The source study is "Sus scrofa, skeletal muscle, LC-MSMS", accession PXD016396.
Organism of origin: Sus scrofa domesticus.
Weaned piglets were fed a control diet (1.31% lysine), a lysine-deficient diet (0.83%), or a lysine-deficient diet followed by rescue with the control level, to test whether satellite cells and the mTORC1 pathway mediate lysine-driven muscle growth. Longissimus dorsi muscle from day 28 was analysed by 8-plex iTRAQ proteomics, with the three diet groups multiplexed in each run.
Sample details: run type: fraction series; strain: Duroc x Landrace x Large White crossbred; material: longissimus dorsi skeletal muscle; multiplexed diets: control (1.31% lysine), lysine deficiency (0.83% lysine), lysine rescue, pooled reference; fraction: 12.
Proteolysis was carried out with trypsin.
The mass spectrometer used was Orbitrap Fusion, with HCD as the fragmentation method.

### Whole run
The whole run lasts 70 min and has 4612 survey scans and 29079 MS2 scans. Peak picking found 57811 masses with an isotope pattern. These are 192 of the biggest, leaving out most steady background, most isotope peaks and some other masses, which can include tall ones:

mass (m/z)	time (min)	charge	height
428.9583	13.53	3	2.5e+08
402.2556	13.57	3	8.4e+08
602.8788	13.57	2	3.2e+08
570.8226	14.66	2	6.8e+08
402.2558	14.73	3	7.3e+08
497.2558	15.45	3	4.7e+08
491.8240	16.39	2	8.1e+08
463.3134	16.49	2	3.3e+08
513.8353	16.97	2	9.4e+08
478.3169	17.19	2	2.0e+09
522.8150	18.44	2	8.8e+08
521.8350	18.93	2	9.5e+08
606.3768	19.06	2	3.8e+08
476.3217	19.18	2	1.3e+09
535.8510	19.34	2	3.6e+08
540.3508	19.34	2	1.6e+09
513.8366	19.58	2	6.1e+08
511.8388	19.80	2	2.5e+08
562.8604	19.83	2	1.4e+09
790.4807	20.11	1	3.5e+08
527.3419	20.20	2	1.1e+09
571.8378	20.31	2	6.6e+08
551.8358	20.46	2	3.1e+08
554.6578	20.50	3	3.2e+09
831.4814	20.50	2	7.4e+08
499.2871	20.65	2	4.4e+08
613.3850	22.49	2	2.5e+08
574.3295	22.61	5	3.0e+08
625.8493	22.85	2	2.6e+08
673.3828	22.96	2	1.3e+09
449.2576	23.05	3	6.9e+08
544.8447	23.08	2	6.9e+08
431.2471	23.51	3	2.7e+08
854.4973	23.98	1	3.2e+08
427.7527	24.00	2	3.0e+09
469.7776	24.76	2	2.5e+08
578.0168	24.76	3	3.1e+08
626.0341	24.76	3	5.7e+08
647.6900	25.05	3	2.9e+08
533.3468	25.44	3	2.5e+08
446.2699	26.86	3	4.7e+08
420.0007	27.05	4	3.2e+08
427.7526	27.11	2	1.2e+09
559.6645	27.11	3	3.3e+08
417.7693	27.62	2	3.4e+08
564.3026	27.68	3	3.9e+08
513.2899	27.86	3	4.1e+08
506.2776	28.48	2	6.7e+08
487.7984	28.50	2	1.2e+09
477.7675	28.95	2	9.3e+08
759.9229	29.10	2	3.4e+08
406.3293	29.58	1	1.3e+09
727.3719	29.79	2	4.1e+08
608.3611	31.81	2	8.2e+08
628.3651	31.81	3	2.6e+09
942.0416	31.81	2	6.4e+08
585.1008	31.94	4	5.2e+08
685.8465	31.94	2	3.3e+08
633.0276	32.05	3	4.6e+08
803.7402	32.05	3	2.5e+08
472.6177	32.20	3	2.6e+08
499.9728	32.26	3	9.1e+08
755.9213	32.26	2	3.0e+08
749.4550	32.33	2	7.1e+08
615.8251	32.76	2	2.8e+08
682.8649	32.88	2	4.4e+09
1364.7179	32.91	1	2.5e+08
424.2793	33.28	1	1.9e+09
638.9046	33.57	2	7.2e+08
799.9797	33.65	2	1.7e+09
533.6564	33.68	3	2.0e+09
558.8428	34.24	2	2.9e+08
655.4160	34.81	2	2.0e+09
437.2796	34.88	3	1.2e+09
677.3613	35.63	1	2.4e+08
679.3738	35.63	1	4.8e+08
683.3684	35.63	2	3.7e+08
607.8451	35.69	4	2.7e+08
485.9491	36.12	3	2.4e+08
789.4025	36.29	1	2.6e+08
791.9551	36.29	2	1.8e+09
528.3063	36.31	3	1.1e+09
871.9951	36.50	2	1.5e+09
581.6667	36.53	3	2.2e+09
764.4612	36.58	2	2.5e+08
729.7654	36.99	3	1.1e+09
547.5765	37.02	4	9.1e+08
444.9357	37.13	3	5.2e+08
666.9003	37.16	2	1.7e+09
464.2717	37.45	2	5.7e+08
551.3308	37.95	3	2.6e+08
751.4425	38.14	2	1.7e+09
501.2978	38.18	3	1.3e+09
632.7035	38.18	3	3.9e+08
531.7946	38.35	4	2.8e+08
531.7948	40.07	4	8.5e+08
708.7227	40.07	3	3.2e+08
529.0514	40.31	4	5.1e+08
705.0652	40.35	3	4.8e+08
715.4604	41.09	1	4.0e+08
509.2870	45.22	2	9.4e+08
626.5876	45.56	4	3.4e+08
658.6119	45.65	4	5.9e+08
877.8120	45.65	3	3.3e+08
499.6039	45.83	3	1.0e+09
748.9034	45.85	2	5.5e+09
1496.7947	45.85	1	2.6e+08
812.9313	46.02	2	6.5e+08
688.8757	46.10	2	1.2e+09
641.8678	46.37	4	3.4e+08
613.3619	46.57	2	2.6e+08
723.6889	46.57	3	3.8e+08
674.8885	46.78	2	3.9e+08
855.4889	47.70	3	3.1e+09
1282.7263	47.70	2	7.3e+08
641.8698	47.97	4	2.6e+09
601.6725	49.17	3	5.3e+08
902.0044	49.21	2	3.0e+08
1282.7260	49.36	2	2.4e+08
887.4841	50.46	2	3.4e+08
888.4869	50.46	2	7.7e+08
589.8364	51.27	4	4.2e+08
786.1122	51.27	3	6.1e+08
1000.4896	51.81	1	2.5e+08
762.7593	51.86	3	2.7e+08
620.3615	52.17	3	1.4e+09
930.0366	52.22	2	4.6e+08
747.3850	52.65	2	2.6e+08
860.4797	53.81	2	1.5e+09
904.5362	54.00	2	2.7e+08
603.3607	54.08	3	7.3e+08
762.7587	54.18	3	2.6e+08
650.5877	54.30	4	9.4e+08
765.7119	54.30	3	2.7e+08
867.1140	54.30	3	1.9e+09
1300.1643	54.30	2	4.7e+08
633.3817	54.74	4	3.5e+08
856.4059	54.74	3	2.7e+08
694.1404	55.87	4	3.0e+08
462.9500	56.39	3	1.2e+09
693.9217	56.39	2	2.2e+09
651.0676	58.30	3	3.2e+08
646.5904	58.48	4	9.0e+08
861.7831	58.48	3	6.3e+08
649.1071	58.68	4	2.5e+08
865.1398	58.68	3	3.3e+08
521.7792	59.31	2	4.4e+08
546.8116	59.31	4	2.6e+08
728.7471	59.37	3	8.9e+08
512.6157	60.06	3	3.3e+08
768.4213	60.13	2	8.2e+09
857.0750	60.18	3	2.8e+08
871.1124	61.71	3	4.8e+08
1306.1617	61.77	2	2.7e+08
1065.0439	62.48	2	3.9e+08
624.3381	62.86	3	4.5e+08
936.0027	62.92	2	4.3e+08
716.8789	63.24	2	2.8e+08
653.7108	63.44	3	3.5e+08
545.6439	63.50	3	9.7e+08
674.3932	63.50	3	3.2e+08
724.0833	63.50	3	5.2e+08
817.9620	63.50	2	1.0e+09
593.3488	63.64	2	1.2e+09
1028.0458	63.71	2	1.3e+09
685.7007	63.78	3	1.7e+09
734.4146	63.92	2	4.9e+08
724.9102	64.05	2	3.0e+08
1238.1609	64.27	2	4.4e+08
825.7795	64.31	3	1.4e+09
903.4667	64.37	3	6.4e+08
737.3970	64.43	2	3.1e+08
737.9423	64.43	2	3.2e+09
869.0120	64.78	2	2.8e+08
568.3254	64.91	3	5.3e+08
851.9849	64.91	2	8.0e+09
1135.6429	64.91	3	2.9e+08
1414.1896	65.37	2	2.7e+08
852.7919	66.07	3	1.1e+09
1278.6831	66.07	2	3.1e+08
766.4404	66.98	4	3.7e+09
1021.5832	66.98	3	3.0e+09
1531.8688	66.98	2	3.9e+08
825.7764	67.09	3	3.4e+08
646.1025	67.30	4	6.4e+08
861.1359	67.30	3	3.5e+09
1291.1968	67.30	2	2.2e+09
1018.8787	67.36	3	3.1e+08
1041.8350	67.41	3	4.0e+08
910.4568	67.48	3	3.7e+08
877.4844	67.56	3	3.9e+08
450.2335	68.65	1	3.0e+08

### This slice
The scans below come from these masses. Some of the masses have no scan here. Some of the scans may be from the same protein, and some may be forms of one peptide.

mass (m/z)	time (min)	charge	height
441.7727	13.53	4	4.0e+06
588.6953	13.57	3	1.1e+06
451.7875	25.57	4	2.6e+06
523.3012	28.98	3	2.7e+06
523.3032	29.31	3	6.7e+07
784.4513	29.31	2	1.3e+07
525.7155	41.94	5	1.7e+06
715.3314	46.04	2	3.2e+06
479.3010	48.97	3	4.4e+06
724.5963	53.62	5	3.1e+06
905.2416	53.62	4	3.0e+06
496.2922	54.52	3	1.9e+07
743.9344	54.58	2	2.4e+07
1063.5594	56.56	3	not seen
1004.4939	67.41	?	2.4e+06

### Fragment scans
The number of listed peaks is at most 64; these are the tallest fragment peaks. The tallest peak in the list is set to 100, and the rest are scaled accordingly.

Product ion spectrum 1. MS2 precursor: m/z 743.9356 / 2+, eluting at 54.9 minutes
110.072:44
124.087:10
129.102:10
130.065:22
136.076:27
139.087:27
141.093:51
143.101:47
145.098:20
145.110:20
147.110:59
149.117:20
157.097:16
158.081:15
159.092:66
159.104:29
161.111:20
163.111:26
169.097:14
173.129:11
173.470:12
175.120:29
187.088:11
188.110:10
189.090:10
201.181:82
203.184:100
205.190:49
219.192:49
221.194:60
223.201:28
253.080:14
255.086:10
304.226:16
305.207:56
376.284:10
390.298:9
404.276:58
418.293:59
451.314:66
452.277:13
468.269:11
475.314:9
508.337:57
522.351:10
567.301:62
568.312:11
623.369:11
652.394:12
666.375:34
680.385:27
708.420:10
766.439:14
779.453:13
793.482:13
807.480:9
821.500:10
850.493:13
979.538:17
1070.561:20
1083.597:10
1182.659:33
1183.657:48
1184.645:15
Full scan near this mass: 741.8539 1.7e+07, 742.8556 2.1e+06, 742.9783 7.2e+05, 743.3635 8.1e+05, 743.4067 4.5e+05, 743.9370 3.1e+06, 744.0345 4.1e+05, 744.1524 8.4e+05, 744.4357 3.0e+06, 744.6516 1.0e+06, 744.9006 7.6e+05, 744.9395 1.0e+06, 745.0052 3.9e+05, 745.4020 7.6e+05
Identified fragments: 451.31: y1 +K[iTRAQ8plex]; 508.34: y2 +G; 623.37: y3 +D; 807.48: y5 +IA; 452.28: b1 +[iTRAQ8plex]-F; 567.30: b2 +D; 680.39: b3 +I; 793.48: b4 +I; 979.54: b6 +AD; 652.39: a3; 305.21: tag ion
Likeliest peptide: [iTRAQ8plex]-FDIIADGK[iTRAQ8plex] (prob. 99%)
Protein: Titin (A0A480SN35)

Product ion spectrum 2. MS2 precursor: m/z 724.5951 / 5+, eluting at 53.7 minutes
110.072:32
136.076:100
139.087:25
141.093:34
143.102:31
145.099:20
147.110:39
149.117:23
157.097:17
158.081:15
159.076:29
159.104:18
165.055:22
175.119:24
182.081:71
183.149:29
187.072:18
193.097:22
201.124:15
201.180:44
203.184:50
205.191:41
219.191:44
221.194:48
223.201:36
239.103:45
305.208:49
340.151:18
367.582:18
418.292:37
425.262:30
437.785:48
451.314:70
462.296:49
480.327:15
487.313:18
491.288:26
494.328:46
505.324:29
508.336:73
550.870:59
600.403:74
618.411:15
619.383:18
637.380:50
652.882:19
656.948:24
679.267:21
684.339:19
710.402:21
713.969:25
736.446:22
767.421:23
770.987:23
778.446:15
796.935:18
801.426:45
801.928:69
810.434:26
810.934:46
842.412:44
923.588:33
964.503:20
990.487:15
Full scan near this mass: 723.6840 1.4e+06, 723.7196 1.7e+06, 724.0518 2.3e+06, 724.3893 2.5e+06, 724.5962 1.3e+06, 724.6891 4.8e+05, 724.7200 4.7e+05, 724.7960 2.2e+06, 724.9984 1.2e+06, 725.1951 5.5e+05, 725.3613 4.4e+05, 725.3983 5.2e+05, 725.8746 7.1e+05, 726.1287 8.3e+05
Identified fragments: 451.31: y1 +K[iTRAQ8plex]; 508.34: y2 +G; 637.38: y3 +E; 736.45: y4 +V; 437.79: b2++ +[iTRAQ8plex]-K[iTRAQ8plex]H; 494.33: b3++ +I; 550.87: b4++ +L; 367.58: b4+++; 600.40: b5++ +V; 656.95: b6++ +I; 713.97: b7++ +N; 770.99: b8++ +N; 110.07: Imm-H; 136.08: Imm-Y
Likeliest peptide: [iTRAQ8plex]-K[iTRAQ8plex]HILVINNSQFDDEGVYTAEVEGK[iTRAQ8plex] with an M+1 precursor (prob. 85%); alternatively something else (prob. 15%)
Protein: Titin (A0A480SN35)

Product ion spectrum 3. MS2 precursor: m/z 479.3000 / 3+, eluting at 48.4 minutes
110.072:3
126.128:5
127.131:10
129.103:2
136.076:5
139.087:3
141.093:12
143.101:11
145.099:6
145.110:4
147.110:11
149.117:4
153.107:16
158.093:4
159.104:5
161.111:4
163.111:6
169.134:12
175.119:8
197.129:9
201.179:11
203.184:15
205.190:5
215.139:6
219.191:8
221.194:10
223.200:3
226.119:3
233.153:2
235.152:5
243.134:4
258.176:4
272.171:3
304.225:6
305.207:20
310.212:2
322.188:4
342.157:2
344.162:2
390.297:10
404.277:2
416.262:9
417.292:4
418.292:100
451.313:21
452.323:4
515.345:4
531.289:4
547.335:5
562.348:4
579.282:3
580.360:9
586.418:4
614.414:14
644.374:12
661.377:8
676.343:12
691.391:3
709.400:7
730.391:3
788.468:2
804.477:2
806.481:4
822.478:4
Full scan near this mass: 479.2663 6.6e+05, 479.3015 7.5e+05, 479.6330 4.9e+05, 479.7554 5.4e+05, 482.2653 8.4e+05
Identified fragments: 451.31: y1 +K[iTRAQ8plex]; 580.36: y2 +E; 709.40: y3 +E; 822.48: y4 +L; 418.29: b1 +[iTRAQ8plex]-I; 515.35: b2 +P; 614.41: b3 +V; 562.35: y2-H2O; 691.39: y3-H2O; 804.48: y4-H2O; 390.30: a1; 586.42: a3; 310.21: int(PVL)
Likeliest peptide: [iTRAQ8plex]-IPVLEEK[iTRAQ8plex] (prob. 99%)
Protein: Titin (A0A480SN35)

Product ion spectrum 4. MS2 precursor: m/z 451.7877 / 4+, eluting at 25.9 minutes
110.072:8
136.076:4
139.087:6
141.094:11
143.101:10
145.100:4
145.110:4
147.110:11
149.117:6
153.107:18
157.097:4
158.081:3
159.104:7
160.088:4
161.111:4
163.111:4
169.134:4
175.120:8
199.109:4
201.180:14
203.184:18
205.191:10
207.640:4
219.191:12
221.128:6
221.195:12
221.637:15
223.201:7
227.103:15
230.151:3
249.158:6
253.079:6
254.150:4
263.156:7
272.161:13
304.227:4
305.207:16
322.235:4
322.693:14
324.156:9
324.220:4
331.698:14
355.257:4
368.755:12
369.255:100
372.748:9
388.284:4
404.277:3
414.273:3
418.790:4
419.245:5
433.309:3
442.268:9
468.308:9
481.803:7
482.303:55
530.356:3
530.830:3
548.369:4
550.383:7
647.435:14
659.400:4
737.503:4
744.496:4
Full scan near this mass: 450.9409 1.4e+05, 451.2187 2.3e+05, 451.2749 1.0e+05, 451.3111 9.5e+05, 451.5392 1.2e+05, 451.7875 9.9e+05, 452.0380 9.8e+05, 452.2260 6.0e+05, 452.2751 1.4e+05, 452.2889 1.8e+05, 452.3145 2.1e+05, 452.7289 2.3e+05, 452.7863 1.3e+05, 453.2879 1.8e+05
Identified fragments: 550.38: y2 +VK[iTRAQ8plex]; 647.44: y3 +P; 324.22: y3++; 372.75: y4++ +P; 737.50: b1 +[iTRAQ8plex]-K[iTRAQ8plex]; 369.26: b1++; 482.30: b3++ +PE; 530.83: b4++ +P; 324.16: int(PEP)
Likeliest peptide: [iTRAQ8plex]-K[iTRAQ8plex]PEPPPVK[iTRAQ8plex] (prob. 95%)
Protein: Titin (A0A480SN35)

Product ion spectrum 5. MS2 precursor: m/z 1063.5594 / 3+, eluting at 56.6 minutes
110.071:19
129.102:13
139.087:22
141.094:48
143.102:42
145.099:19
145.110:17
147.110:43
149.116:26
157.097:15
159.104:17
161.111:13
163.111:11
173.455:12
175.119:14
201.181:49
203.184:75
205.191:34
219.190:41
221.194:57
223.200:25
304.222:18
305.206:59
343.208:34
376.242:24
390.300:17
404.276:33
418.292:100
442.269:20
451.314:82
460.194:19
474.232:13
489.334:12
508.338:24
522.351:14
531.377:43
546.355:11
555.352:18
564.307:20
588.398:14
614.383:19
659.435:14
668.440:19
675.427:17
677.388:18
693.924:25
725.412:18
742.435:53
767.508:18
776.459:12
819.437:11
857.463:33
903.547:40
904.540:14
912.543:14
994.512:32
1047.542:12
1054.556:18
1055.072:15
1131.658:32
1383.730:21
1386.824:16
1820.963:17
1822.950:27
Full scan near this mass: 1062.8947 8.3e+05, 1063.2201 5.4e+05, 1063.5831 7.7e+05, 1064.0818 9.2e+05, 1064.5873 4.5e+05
Identified fragments: 451.31: y1 +K[iTRAQ8plex]; 508.34: y2 +G; 442.27: b1 +[iTRAQ8plex]-H; 555.35: b2 +I; 668.44: b3 +L; 767.51: b4 +V; 110.07: Imm-H
Likeliest peptide: [iTRAQ8plex]-HILVINNSQFDDEGVYTAEVEGK[iTRAQ8plex] with an M+3 precursor (prob. 40%); alternatively something else (prob. 60%)
Protein: Titin (A0A480SN35), if the peptide is right

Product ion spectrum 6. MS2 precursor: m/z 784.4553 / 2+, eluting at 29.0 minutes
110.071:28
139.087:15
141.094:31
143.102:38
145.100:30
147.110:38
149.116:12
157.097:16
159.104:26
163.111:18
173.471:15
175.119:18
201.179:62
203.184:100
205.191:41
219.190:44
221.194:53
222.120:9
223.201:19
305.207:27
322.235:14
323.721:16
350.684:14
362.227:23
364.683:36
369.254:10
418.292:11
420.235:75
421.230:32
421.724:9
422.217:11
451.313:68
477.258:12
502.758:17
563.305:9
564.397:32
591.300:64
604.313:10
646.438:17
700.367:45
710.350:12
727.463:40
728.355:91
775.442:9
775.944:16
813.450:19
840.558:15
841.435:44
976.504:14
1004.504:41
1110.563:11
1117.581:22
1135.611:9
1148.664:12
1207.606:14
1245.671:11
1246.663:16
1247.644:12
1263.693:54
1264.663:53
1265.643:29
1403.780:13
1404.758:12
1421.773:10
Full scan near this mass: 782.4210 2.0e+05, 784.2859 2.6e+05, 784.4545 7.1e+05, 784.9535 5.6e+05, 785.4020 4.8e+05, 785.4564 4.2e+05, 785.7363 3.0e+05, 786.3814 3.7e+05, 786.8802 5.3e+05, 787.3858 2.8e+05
Identified fragments: 451.31: y1 +K[iTRAQ8plex]; 564.40: y2 +L; 727.46: y3 +Y; 840.56: y4 +L; 1148.66: y7 +GNH; 420.24: b1 +[iTRAQ8plex]-D; 477.26: b2 +G; 591.30: b3 +N; 728.36: b4 +H; 364.68: b4++; 841.44: b5 +L; 421.23: b5++; 1004.50: b6 +Y; 502.76: b6++; 1117.58: b7 +L; 710.35: b4-H2O; 563.31: a3; 700.37: a4; 813.45: a5; 976.50: a6; 775.44: parent-H2O++; 775.94: parent-NH3++; 110.07: Imm-H
Likeliest peptide: [iTRAQ8plex]-DGNHLYLK[iTRAQ8plex] (prob. 99%)
Protein: Titin (A0A480SN35)

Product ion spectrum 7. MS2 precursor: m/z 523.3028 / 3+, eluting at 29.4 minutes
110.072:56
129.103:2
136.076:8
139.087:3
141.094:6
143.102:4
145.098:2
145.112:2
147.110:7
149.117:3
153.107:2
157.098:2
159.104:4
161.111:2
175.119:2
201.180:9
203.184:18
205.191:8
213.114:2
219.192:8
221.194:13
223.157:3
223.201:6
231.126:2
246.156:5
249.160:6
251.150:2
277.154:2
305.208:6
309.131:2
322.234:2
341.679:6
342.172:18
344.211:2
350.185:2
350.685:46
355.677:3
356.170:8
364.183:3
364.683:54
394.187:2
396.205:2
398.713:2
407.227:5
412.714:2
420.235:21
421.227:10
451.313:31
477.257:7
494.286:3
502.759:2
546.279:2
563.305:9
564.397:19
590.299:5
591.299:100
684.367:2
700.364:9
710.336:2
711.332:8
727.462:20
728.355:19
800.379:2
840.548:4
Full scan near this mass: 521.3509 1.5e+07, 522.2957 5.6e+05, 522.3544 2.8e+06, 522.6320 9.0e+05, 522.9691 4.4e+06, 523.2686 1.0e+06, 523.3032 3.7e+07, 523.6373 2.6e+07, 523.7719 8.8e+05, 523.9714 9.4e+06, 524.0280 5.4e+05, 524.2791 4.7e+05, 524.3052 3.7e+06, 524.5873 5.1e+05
Same neutral mass as scan 6, at another charge and at about the same time. The peaks in common include scan 6's b4, b4++, b5++, b6++, y1, y2, y3 and y4.
Identified fragments: 451.31: y1 +K[iTRAQ8plex]; 564.40: y2 +L; 727.46: y3 +Y; 840.55: y4 +L; 420.24: b1 +[iTRAQ8plex]-D; 477.26: b2 +G; 591.30: b3 +N; 728.36: b4 +H; 364.68: b4++; 421.23: b5++ +L; 502.76: b6++ +Y; 710.34: b4-H2O; 711.33: b4-NH3; 355.68: b4-H2O++; 356.17: b4-NH3++; 412.71: b5-NH3++; 563.31: a3; 700.36: a4; 249.16: int(LY-CO); 251.15: int(HL); 277.15: int(LY); 309.13: int(GNH); 110.07: Imm-H; 136.08: Imm-Y; 305.21: tag ion
Likeliest peptide: [iTRAQ8plex]-DGNHLYLK[iTRAQ8plex] (prob. 99%)
Protein: Titin (A0A480SN35)

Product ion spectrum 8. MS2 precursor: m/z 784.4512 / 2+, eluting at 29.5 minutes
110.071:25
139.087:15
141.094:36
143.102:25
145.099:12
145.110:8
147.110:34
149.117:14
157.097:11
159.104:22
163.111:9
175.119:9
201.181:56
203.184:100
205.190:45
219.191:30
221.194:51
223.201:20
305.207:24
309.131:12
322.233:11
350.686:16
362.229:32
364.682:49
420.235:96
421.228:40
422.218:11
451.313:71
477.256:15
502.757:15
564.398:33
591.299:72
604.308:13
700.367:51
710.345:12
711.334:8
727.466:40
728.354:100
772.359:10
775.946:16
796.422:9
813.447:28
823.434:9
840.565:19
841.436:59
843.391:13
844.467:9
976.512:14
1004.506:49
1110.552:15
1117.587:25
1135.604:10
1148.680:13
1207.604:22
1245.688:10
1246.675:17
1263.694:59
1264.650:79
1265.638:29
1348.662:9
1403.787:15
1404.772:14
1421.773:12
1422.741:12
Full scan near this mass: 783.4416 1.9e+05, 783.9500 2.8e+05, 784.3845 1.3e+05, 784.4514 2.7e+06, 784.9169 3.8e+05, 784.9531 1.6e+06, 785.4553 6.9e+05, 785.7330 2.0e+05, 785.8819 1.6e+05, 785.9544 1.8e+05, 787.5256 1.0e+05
The same neutral mass as scan 7, at another charge and at about the same time. The peaks in common include scan 7's b3, b4, b4++, b5++, b6++, y1, y2 and y3.
Identified fragments: 451.31: y1 +K[iTRAQ8plex]; 564.40: y2 +L; 727.47: y3 +Y; 1148.68: y7; 420.24: b1 +[iTRAQ8plex]-D; 477.26: b2 +G; 591.30: b3 +N; 728.35: b4 +H; 364.68: b4++; 841.44: b5 +L; 421.23: b5++; 1004.51: b6 +Y; 502.76: b6++; 1117.59: b7 +L; 710.35: b4-H2O; 711.33: b4-NH3; 823.43: b5-H2O; 700.37: a4; 813.45: a5; 976.51: a6; 775.95: parent-NH3++; 110.07: Imm-H; 305.21: tag ion
Likeliest peptide: [iTRAQ8plex]-DGNHLYLK[iTRAQ8plex] (prob. 99%)
Protein: Titin (A0A480SN35)

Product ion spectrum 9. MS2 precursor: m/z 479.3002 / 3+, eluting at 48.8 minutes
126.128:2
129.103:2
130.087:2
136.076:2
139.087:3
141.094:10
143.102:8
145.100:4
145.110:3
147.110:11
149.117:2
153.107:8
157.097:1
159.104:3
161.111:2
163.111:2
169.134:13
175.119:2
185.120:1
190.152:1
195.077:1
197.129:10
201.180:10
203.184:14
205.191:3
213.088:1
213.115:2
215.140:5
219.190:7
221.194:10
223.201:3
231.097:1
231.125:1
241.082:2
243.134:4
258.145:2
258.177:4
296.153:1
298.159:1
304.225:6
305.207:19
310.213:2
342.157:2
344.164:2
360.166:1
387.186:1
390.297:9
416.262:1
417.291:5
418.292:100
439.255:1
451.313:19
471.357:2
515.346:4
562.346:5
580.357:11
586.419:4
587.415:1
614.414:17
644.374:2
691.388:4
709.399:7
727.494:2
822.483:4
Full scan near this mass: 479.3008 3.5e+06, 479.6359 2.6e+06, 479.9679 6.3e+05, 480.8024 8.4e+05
Same precursor as scan 3 and at about the same time. Recurring here: that scan's b1, b2, b3, y1, y2, y3 and y4.
Identified fragments: 451.31: y1 +K[iTRAQ8plex]; 580.36: y2 +E; 709.40: y3 +E; 822.48: y4 +L; 418.29: b1 +[iTRAQ8plex]-I; 515.35: b2 +P; 614.41: b3 +V; 727.49: b4 +L; 562.35: y2-H2O; 691.39: y3-H2O; 390.30: a1; 586.42: a3; 169.13: int(PV-CO); 197.13: int(PV); 215.14: int(LE-CO); 243.13: int(LE); 310.21: int(PVL); 439.26: int(PVLE)
Likeliest peptide: [iTRAQ8plex]-IPVLEEK[iTRAQ8plex] (prob. 99%)
Protein: Titin (A0A480SN35)

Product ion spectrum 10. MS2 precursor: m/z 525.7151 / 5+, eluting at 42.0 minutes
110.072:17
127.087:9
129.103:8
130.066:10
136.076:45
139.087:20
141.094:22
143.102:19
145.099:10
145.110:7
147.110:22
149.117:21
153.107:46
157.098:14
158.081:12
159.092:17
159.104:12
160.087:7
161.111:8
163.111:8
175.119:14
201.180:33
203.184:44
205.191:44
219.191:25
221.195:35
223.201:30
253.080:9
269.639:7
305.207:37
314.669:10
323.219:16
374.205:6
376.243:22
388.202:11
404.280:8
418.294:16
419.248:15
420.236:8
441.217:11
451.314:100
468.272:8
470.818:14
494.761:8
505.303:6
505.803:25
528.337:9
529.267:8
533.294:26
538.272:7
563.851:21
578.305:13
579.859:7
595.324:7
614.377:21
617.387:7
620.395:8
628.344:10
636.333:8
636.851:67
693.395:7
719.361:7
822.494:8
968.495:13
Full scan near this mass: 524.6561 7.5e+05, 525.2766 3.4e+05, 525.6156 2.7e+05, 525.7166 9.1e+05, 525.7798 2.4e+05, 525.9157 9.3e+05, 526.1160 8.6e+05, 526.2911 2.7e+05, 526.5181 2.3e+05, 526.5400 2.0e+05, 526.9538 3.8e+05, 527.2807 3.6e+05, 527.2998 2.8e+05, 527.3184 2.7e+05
Identified fragments: 451.31: y1 +K[iTRAQ8plex]; 470.82: y3++ +GK[iTRAQ8plex]; 528.34: y4++ +D; 563.85: y5++ +A; 620.40: y6++ +I; 376.24: b1 +[iTRAQ8plex]-A; 578.31: b3 +SD; 505.80: b4++ +K[iTRAQ8plex]; 636.85: b6++ +FD; 693.40: b7++ +I; 628.34: b6-NH3++
Likeliest peptide: [iTRAQ8plex]-ASDK[iTRAQ8plex]FDIIADGK[iTRAQ8plex]K[iTRAQ8plex] (prob. 98%)
Protein: Titin (A0A480SN35)

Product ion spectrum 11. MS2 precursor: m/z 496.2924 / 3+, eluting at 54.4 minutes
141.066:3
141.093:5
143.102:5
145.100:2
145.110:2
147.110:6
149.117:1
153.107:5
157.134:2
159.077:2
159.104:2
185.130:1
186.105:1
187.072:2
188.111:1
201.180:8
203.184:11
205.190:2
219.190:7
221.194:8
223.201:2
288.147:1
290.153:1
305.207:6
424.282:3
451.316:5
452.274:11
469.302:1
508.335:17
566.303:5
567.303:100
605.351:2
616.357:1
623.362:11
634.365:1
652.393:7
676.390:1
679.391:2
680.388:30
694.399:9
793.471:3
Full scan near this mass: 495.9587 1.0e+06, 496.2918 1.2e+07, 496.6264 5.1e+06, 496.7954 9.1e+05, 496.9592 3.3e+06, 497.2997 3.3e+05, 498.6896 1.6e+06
Same neutral mass as scan 1, at another charge and at about the same time. Shared peaks include that scan's b1, b2, b3, b4, y1, y2 and y3.
Identified fragments: 451.32: y1 +K[iTRAQ8plex]; 508.34: y2 +G; 623.36: y3 +D; 694.40: y4 +A; 452.27: b1 +[iTRAQ8plex]-F; 567.30: b2 +D; 680.39: b3 +I; 793.47: b4 +I; 605.35: y3-H2O; 676.39: y4-H2O; 424.28: a1; 652.39: a3; 159.08: int(AD-CO); 187.07: int(AD)
Likeliest peptide: [iTRAQ8plex]-FDIIADGK[iTRAQ8plex] (prob. 99%)
Protein: Titin (A0A480SN35)

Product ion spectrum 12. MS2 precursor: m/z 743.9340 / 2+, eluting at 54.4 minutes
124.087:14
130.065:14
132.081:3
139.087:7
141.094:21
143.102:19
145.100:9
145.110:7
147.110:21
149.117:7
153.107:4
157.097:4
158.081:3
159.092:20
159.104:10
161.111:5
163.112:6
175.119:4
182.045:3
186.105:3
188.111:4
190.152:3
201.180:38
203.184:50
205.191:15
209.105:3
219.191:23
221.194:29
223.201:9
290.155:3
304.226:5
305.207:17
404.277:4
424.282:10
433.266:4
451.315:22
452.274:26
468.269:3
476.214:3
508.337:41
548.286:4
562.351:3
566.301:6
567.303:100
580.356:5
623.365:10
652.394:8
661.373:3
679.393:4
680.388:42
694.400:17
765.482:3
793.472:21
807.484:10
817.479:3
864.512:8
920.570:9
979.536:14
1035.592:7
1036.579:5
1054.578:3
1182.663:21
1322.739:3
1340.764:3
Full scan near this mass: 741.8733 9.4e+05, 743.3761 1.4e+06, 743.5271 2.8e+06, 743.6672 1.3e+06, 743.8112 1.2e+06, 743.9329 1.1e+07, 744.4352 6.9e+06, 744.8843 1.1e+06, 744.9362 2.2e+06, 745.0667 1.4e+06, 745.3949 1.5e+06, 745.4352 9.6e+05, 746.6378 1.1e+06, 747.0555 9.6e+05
The same neutral mass as scan 11, at another charge and at about the same time. Shared peaks include that scan's b1, b2, b3, b4, y1, y2, y3 and y4.
Identified fragments: 451.32: y1 +K[iTRAQ8plex]; 508.34: y2 +G; 623.37: y3 +D; 694.40: y4 +A; 807.48: y5 +I; 920.57: y6 +I; 1035.59: y7 +D; 452.27: b1 +[iTRAQ8plex]-F; 567.30: b2 +D; 680.39: b3 +I; 793.47: b4 +I; 864.51: b5 +A; 979.54: b6 +D; 424.28: a1; 652.39: a3; 765.48: a4
Likeliest peptide: [iTRAQ8plex]-FDIIADGK[iTRAQ8plex] (prob. 99%)
Protein: Titin (A0A480SN35)

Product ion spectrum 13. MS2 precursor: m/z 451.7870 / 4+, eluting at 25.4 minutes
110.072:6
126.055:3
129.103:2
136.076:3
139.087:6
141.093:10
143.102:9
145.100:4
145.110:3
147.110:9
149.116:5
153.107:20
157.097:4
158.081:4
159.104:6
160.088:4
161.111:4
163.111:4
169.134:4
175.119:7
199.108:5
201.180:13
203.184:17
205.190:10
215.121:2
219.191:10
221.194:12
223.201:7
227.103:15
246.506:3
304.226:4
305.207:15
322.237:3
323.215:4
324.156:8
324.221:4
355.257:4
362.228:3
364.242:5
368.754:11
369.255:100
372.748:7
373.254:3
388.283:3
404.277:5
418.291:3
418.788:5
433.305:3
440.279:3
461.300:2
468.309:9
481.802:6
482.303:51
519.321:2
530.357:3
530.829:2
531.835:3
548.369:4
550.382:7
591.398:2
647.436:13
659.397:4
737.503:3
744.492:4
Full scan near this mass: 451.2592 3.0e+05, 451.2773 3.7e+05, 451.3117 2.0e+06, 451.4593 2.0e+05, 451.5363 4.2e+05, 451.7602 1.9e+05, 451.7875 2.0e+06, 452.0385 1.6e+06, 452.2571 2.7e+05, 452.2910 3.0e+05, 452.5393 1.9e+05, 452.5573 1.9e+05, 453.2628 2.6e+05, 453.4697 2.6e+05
The same precursor as scan 4 and at about the same time. Recurring here: that scan's b1, b1++, b3++, b4++, y2, y3, y3++ and y4++.
Identified fragments: 550.38: y2 +VK[iTRAQ8plex]; 647.44: y3 +P; 324.22: y3++; 744.49: y4 +P; 372.75: y4++; 737.50: b1 +[iTRAQ8plex]-K[iTRAQ8plex]; 369.26: b1++; 482.30: b3++ +PE; 530.83: b4++ +P; 433.31: y1-H2O; 324.16: int(PEP)
Likeliest peptide: [iTRAQ8plex]-K[iTRAQ8plex]PEPPPVK[iTRAQ8plex] (prob. 90%)
Protein: Titin (A0A480SN35)

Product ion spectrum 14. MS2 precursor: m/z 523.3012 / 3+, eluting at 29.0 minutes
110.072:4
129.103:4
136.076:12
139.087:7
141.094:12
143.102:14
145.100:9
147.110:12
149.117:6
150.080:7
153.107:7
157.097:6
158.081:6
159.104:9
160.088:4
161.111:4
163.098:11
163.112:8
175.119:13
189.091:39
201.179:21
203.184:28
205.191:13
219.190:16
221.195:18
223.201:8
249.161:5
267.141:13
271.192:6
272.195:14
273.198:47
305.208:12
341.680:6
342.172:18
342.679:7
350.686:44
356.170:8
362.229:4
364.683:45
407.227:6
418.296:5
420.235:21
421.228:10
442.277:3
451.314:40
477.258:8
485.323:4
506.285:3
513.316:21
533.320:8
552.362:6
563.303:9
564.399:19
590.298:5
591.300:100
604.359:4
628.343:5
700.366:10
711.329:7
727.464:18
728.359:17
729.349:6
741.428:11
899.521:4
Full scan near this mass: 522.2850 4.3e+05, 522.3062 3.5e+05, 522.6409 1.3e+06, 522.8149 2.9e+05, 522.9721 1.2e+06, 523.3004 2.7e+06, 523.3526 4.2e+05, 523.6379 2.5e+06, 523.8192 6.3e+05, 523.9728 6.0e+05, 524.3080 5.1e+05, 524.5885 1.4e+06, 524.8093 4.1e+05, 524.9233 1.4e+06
The same precursor as scan 7 and at about the same time. The peaks in common include scan 7's b2, b3, b4, b4++, b5++, y1, y2 and y3.
Identified fragments: 451.31: y1 +K[iTRAQ8plex]; 564.40: y2 +L; 727.46: y3 +Y; 420.24: b1 +[iTRAQ8plex]-D; 477.26: b2 +G; 591.30: b3 +N; 728.36: b4 +H; 364.68: b4++; 421.23: b5++ +L; 711.33: b4-NH3; 356.17: b4-NH3++; 563.30: a3; 700.37: a4; 110.07: Imm-H; 136.08: Imm-Y; 305.21: tag ion
Likeliest peptide: [iTRAQ8plex]-DGNHLYLK[iTRAQ8plex] (prob. 99%)
Protein: Titin (A0A480SN35)

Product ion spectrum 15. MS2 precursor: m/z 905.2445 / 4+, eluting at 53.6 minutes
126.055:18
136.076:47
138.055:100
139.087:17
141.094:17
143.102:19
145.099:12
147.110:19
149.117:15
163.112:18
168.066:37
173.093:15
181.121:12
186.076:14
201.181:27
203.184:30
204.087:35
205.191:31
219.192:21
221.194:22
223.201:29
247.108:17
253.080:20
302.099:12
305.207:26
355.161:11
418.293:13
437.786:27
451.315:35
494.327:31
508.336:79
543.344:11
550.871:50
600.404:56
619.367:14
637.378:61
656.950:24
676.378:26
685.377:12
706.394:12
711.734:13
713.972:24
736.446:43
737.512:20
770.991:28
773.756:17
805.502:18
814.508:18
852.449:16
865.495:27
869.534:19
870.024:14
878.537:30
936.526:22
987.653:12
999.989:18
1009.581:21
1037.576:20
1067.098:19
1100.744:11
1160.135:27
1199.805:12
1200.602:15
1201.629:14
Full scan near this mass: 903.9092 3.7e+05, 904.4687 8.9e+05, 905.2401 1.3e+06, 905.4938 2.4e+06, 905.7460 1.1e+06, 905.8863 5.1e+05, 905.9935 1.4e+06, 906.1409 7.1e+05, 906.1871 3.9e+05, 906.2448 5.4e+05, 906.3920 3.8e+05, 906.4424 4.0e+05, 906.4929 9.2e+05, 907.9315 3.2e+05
Identified fragments: 451.32: y1 +K[iTRAQ8plex]; 508.34: y2 +G; 637.38: y3 +E; 736.45: y4 +V; 865.50: y5 +E; 936.53: y6 +A; 1037.58: y7 +T; 737.51: b1 +[iTRAQ8plex]-K[iTRAQ8plex]; 437.79: b2++ +H; 987.65: b3 +I; 494.33: b3++; 1100.74: b4 +L; 550.87: b4++; 1199.81: b5 +V; 600.40: b5++; 656.95: b6++ +I; 713.97: b7++ +N; 770.99: b8++ +N; 814.51: b9++ +S; 543.34: b9+++; 878.54: b10++ +Q; 1009.58: b12++ +FD; 1067.10: b13++ +D; 711.73: b13+++; 1160.14: b15++ +EG; 773.76: b15+++; 619.37: y3-H2O; 805.50: b9-H2O++; 869.53: b10-H2O++; 870.02: b10-NH3++; 173.09: int(TA); 302.10: int(DEG); 136.08: Imm-Y
Likeliest peptide: [iTRAQ8plex]-K[iTRAQ8plex]HILVINNSQFDDEGVYTAEVEGK[iTRAQ8plex] (prob. 99%)
Protein: Titin (A0A480SN35)

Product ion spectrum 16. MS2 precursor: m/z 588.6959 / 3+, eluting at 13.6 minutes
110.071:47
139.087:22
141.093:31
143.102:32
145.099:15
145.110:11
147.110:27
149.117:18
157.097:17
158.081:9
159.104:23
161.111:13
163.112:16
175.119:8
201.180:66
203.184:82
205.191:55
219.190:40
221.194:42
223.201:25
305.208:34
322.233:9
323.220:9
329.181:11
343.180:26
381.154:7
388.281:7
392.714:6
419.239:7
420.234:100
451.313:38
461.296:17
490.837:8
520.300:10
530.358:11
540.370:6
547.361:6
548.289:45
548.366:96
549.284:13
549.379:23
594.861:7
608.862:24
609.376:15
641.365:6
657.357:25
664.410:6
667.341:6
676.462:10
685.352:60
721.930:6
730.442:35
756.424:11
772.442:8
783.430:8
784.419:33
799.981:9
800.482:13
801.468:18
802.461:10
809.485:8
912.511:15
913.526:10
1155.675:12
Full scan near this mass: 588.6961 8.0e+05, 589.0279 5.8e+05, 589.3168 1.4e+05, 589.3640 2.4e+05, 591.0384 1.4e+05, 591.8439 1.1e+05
Identified fragments: 451.31: y1 +K[iTRAQ8plex]; 548.37: y2 +P; 490.84: y3++ +K[iTRAQ8plex]; 540.37: y4++ +V; 420.23: b1 +[iTRAQ8plex]-D; 548.29: b2 +Q; 685.35: b3 +H; 343.18: b3++; 784.42: b4 +V; 392.71: b4++; 608.86: b5++ +K[iTRAQ8plex]; 530.36: y2-H2O; 664.41: y6-NH3++; 667.34: b3-H2O; 520.30: a2; 657.36: a3; 756.42: a4; 110.07: Imm-H; 305.21: tag ion
Likeliest peptide: [iTRAQ8plex]-DQHVK[iTRAQ8plex]PK[iTRAQ8plex] (prob. 99%)
Protein: Titin (A0A480SN35)

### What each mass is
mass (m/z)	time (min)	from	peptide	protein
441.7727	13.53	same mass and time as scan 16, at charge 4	[iTRAQ8plex]-DQHVK[iTRAQ8plex]PK[iTRAQ8plex]	Titin (A0A480SN35)
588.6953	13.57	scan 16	[iTRAQ8plex]-DQHVK[iTRAQ8plex]PK[iTRAQ8plex]	Titin (A0A480SN35)
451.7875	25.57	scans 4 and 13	[iTRAQ8plex]-K[iTRAQ8plex]PEPPPVK[iTRAQ8plex]	Titin (A0A480SN35)
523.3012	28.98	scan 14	[iTRAQ8plex]-DGNHLYLK[iTRAQ8plex]	Titin (A0A480SN35)
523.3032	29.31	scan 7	[iTRAQ8plex]-DGNHLYLK[iTRAQ8plex]	Titin (A0A480SN35)
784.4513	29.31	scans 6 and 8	[iTRAQ8plex]-DGNHLYLK[iTRAQ8plex]	Titin (A0A480SN35)
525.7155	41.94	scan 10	[iTRAQ8plex]-ASDK[iTRAQ8plex]FDIIADGK[iTRAQ8plex]K[iTRAQ8plex]	Titin (A0A480SN35)
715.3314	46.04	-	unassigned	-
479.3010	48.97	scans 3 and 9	[iTRAQ8plex]-IPVLEEK[iTRAQ8plex]	Titin (A0A480SN35)
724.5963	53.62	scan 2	[iTRAQ8plex]-K[iTRAQ8plex]HILVINNSQFDDEGVYTAEVEGK[iTRAQ8plex] with an M+1 precursor	Titin (A0A480SN35)
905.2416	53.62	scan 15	[iTRAQ8plex]-K[iTRAQ8plex]HILVINNSQFDDEGVYTAEVEGK[iTRAQ8plex]	Titin (A0A480SN35)
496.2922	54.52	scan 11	[iTRAQ8plex]-FDIIADGK[iTRAQ8plex]	Titin (A0A480SN35)
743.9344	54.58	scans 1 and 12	[iTRAQ8plex]-FDIIADGK[iTRAQ8plex]	Titin (A0A480SN35)
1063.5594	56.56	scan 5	[iTRAQ8plex]-HILVINNSQFDDEGVYTAEVEGK[iTRAQ8plex] with an M+3 precursor (only a guess)	Titin (A0A480SN35), if the peptide is right
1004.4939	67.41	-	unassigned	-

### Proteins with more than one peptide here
- Scans 1, 2, 3, 4, 6, 7, 8, 9, 10, 11, 12, 13, 14, 15 and 16: 7 peptides of Titin (A0A480SN35). These scans cover residues 5542-5549, 5610-5616, 6089-6095, 6133-6140 and 6301-6336 of its 28113 residues. Scan 5 may belong here too.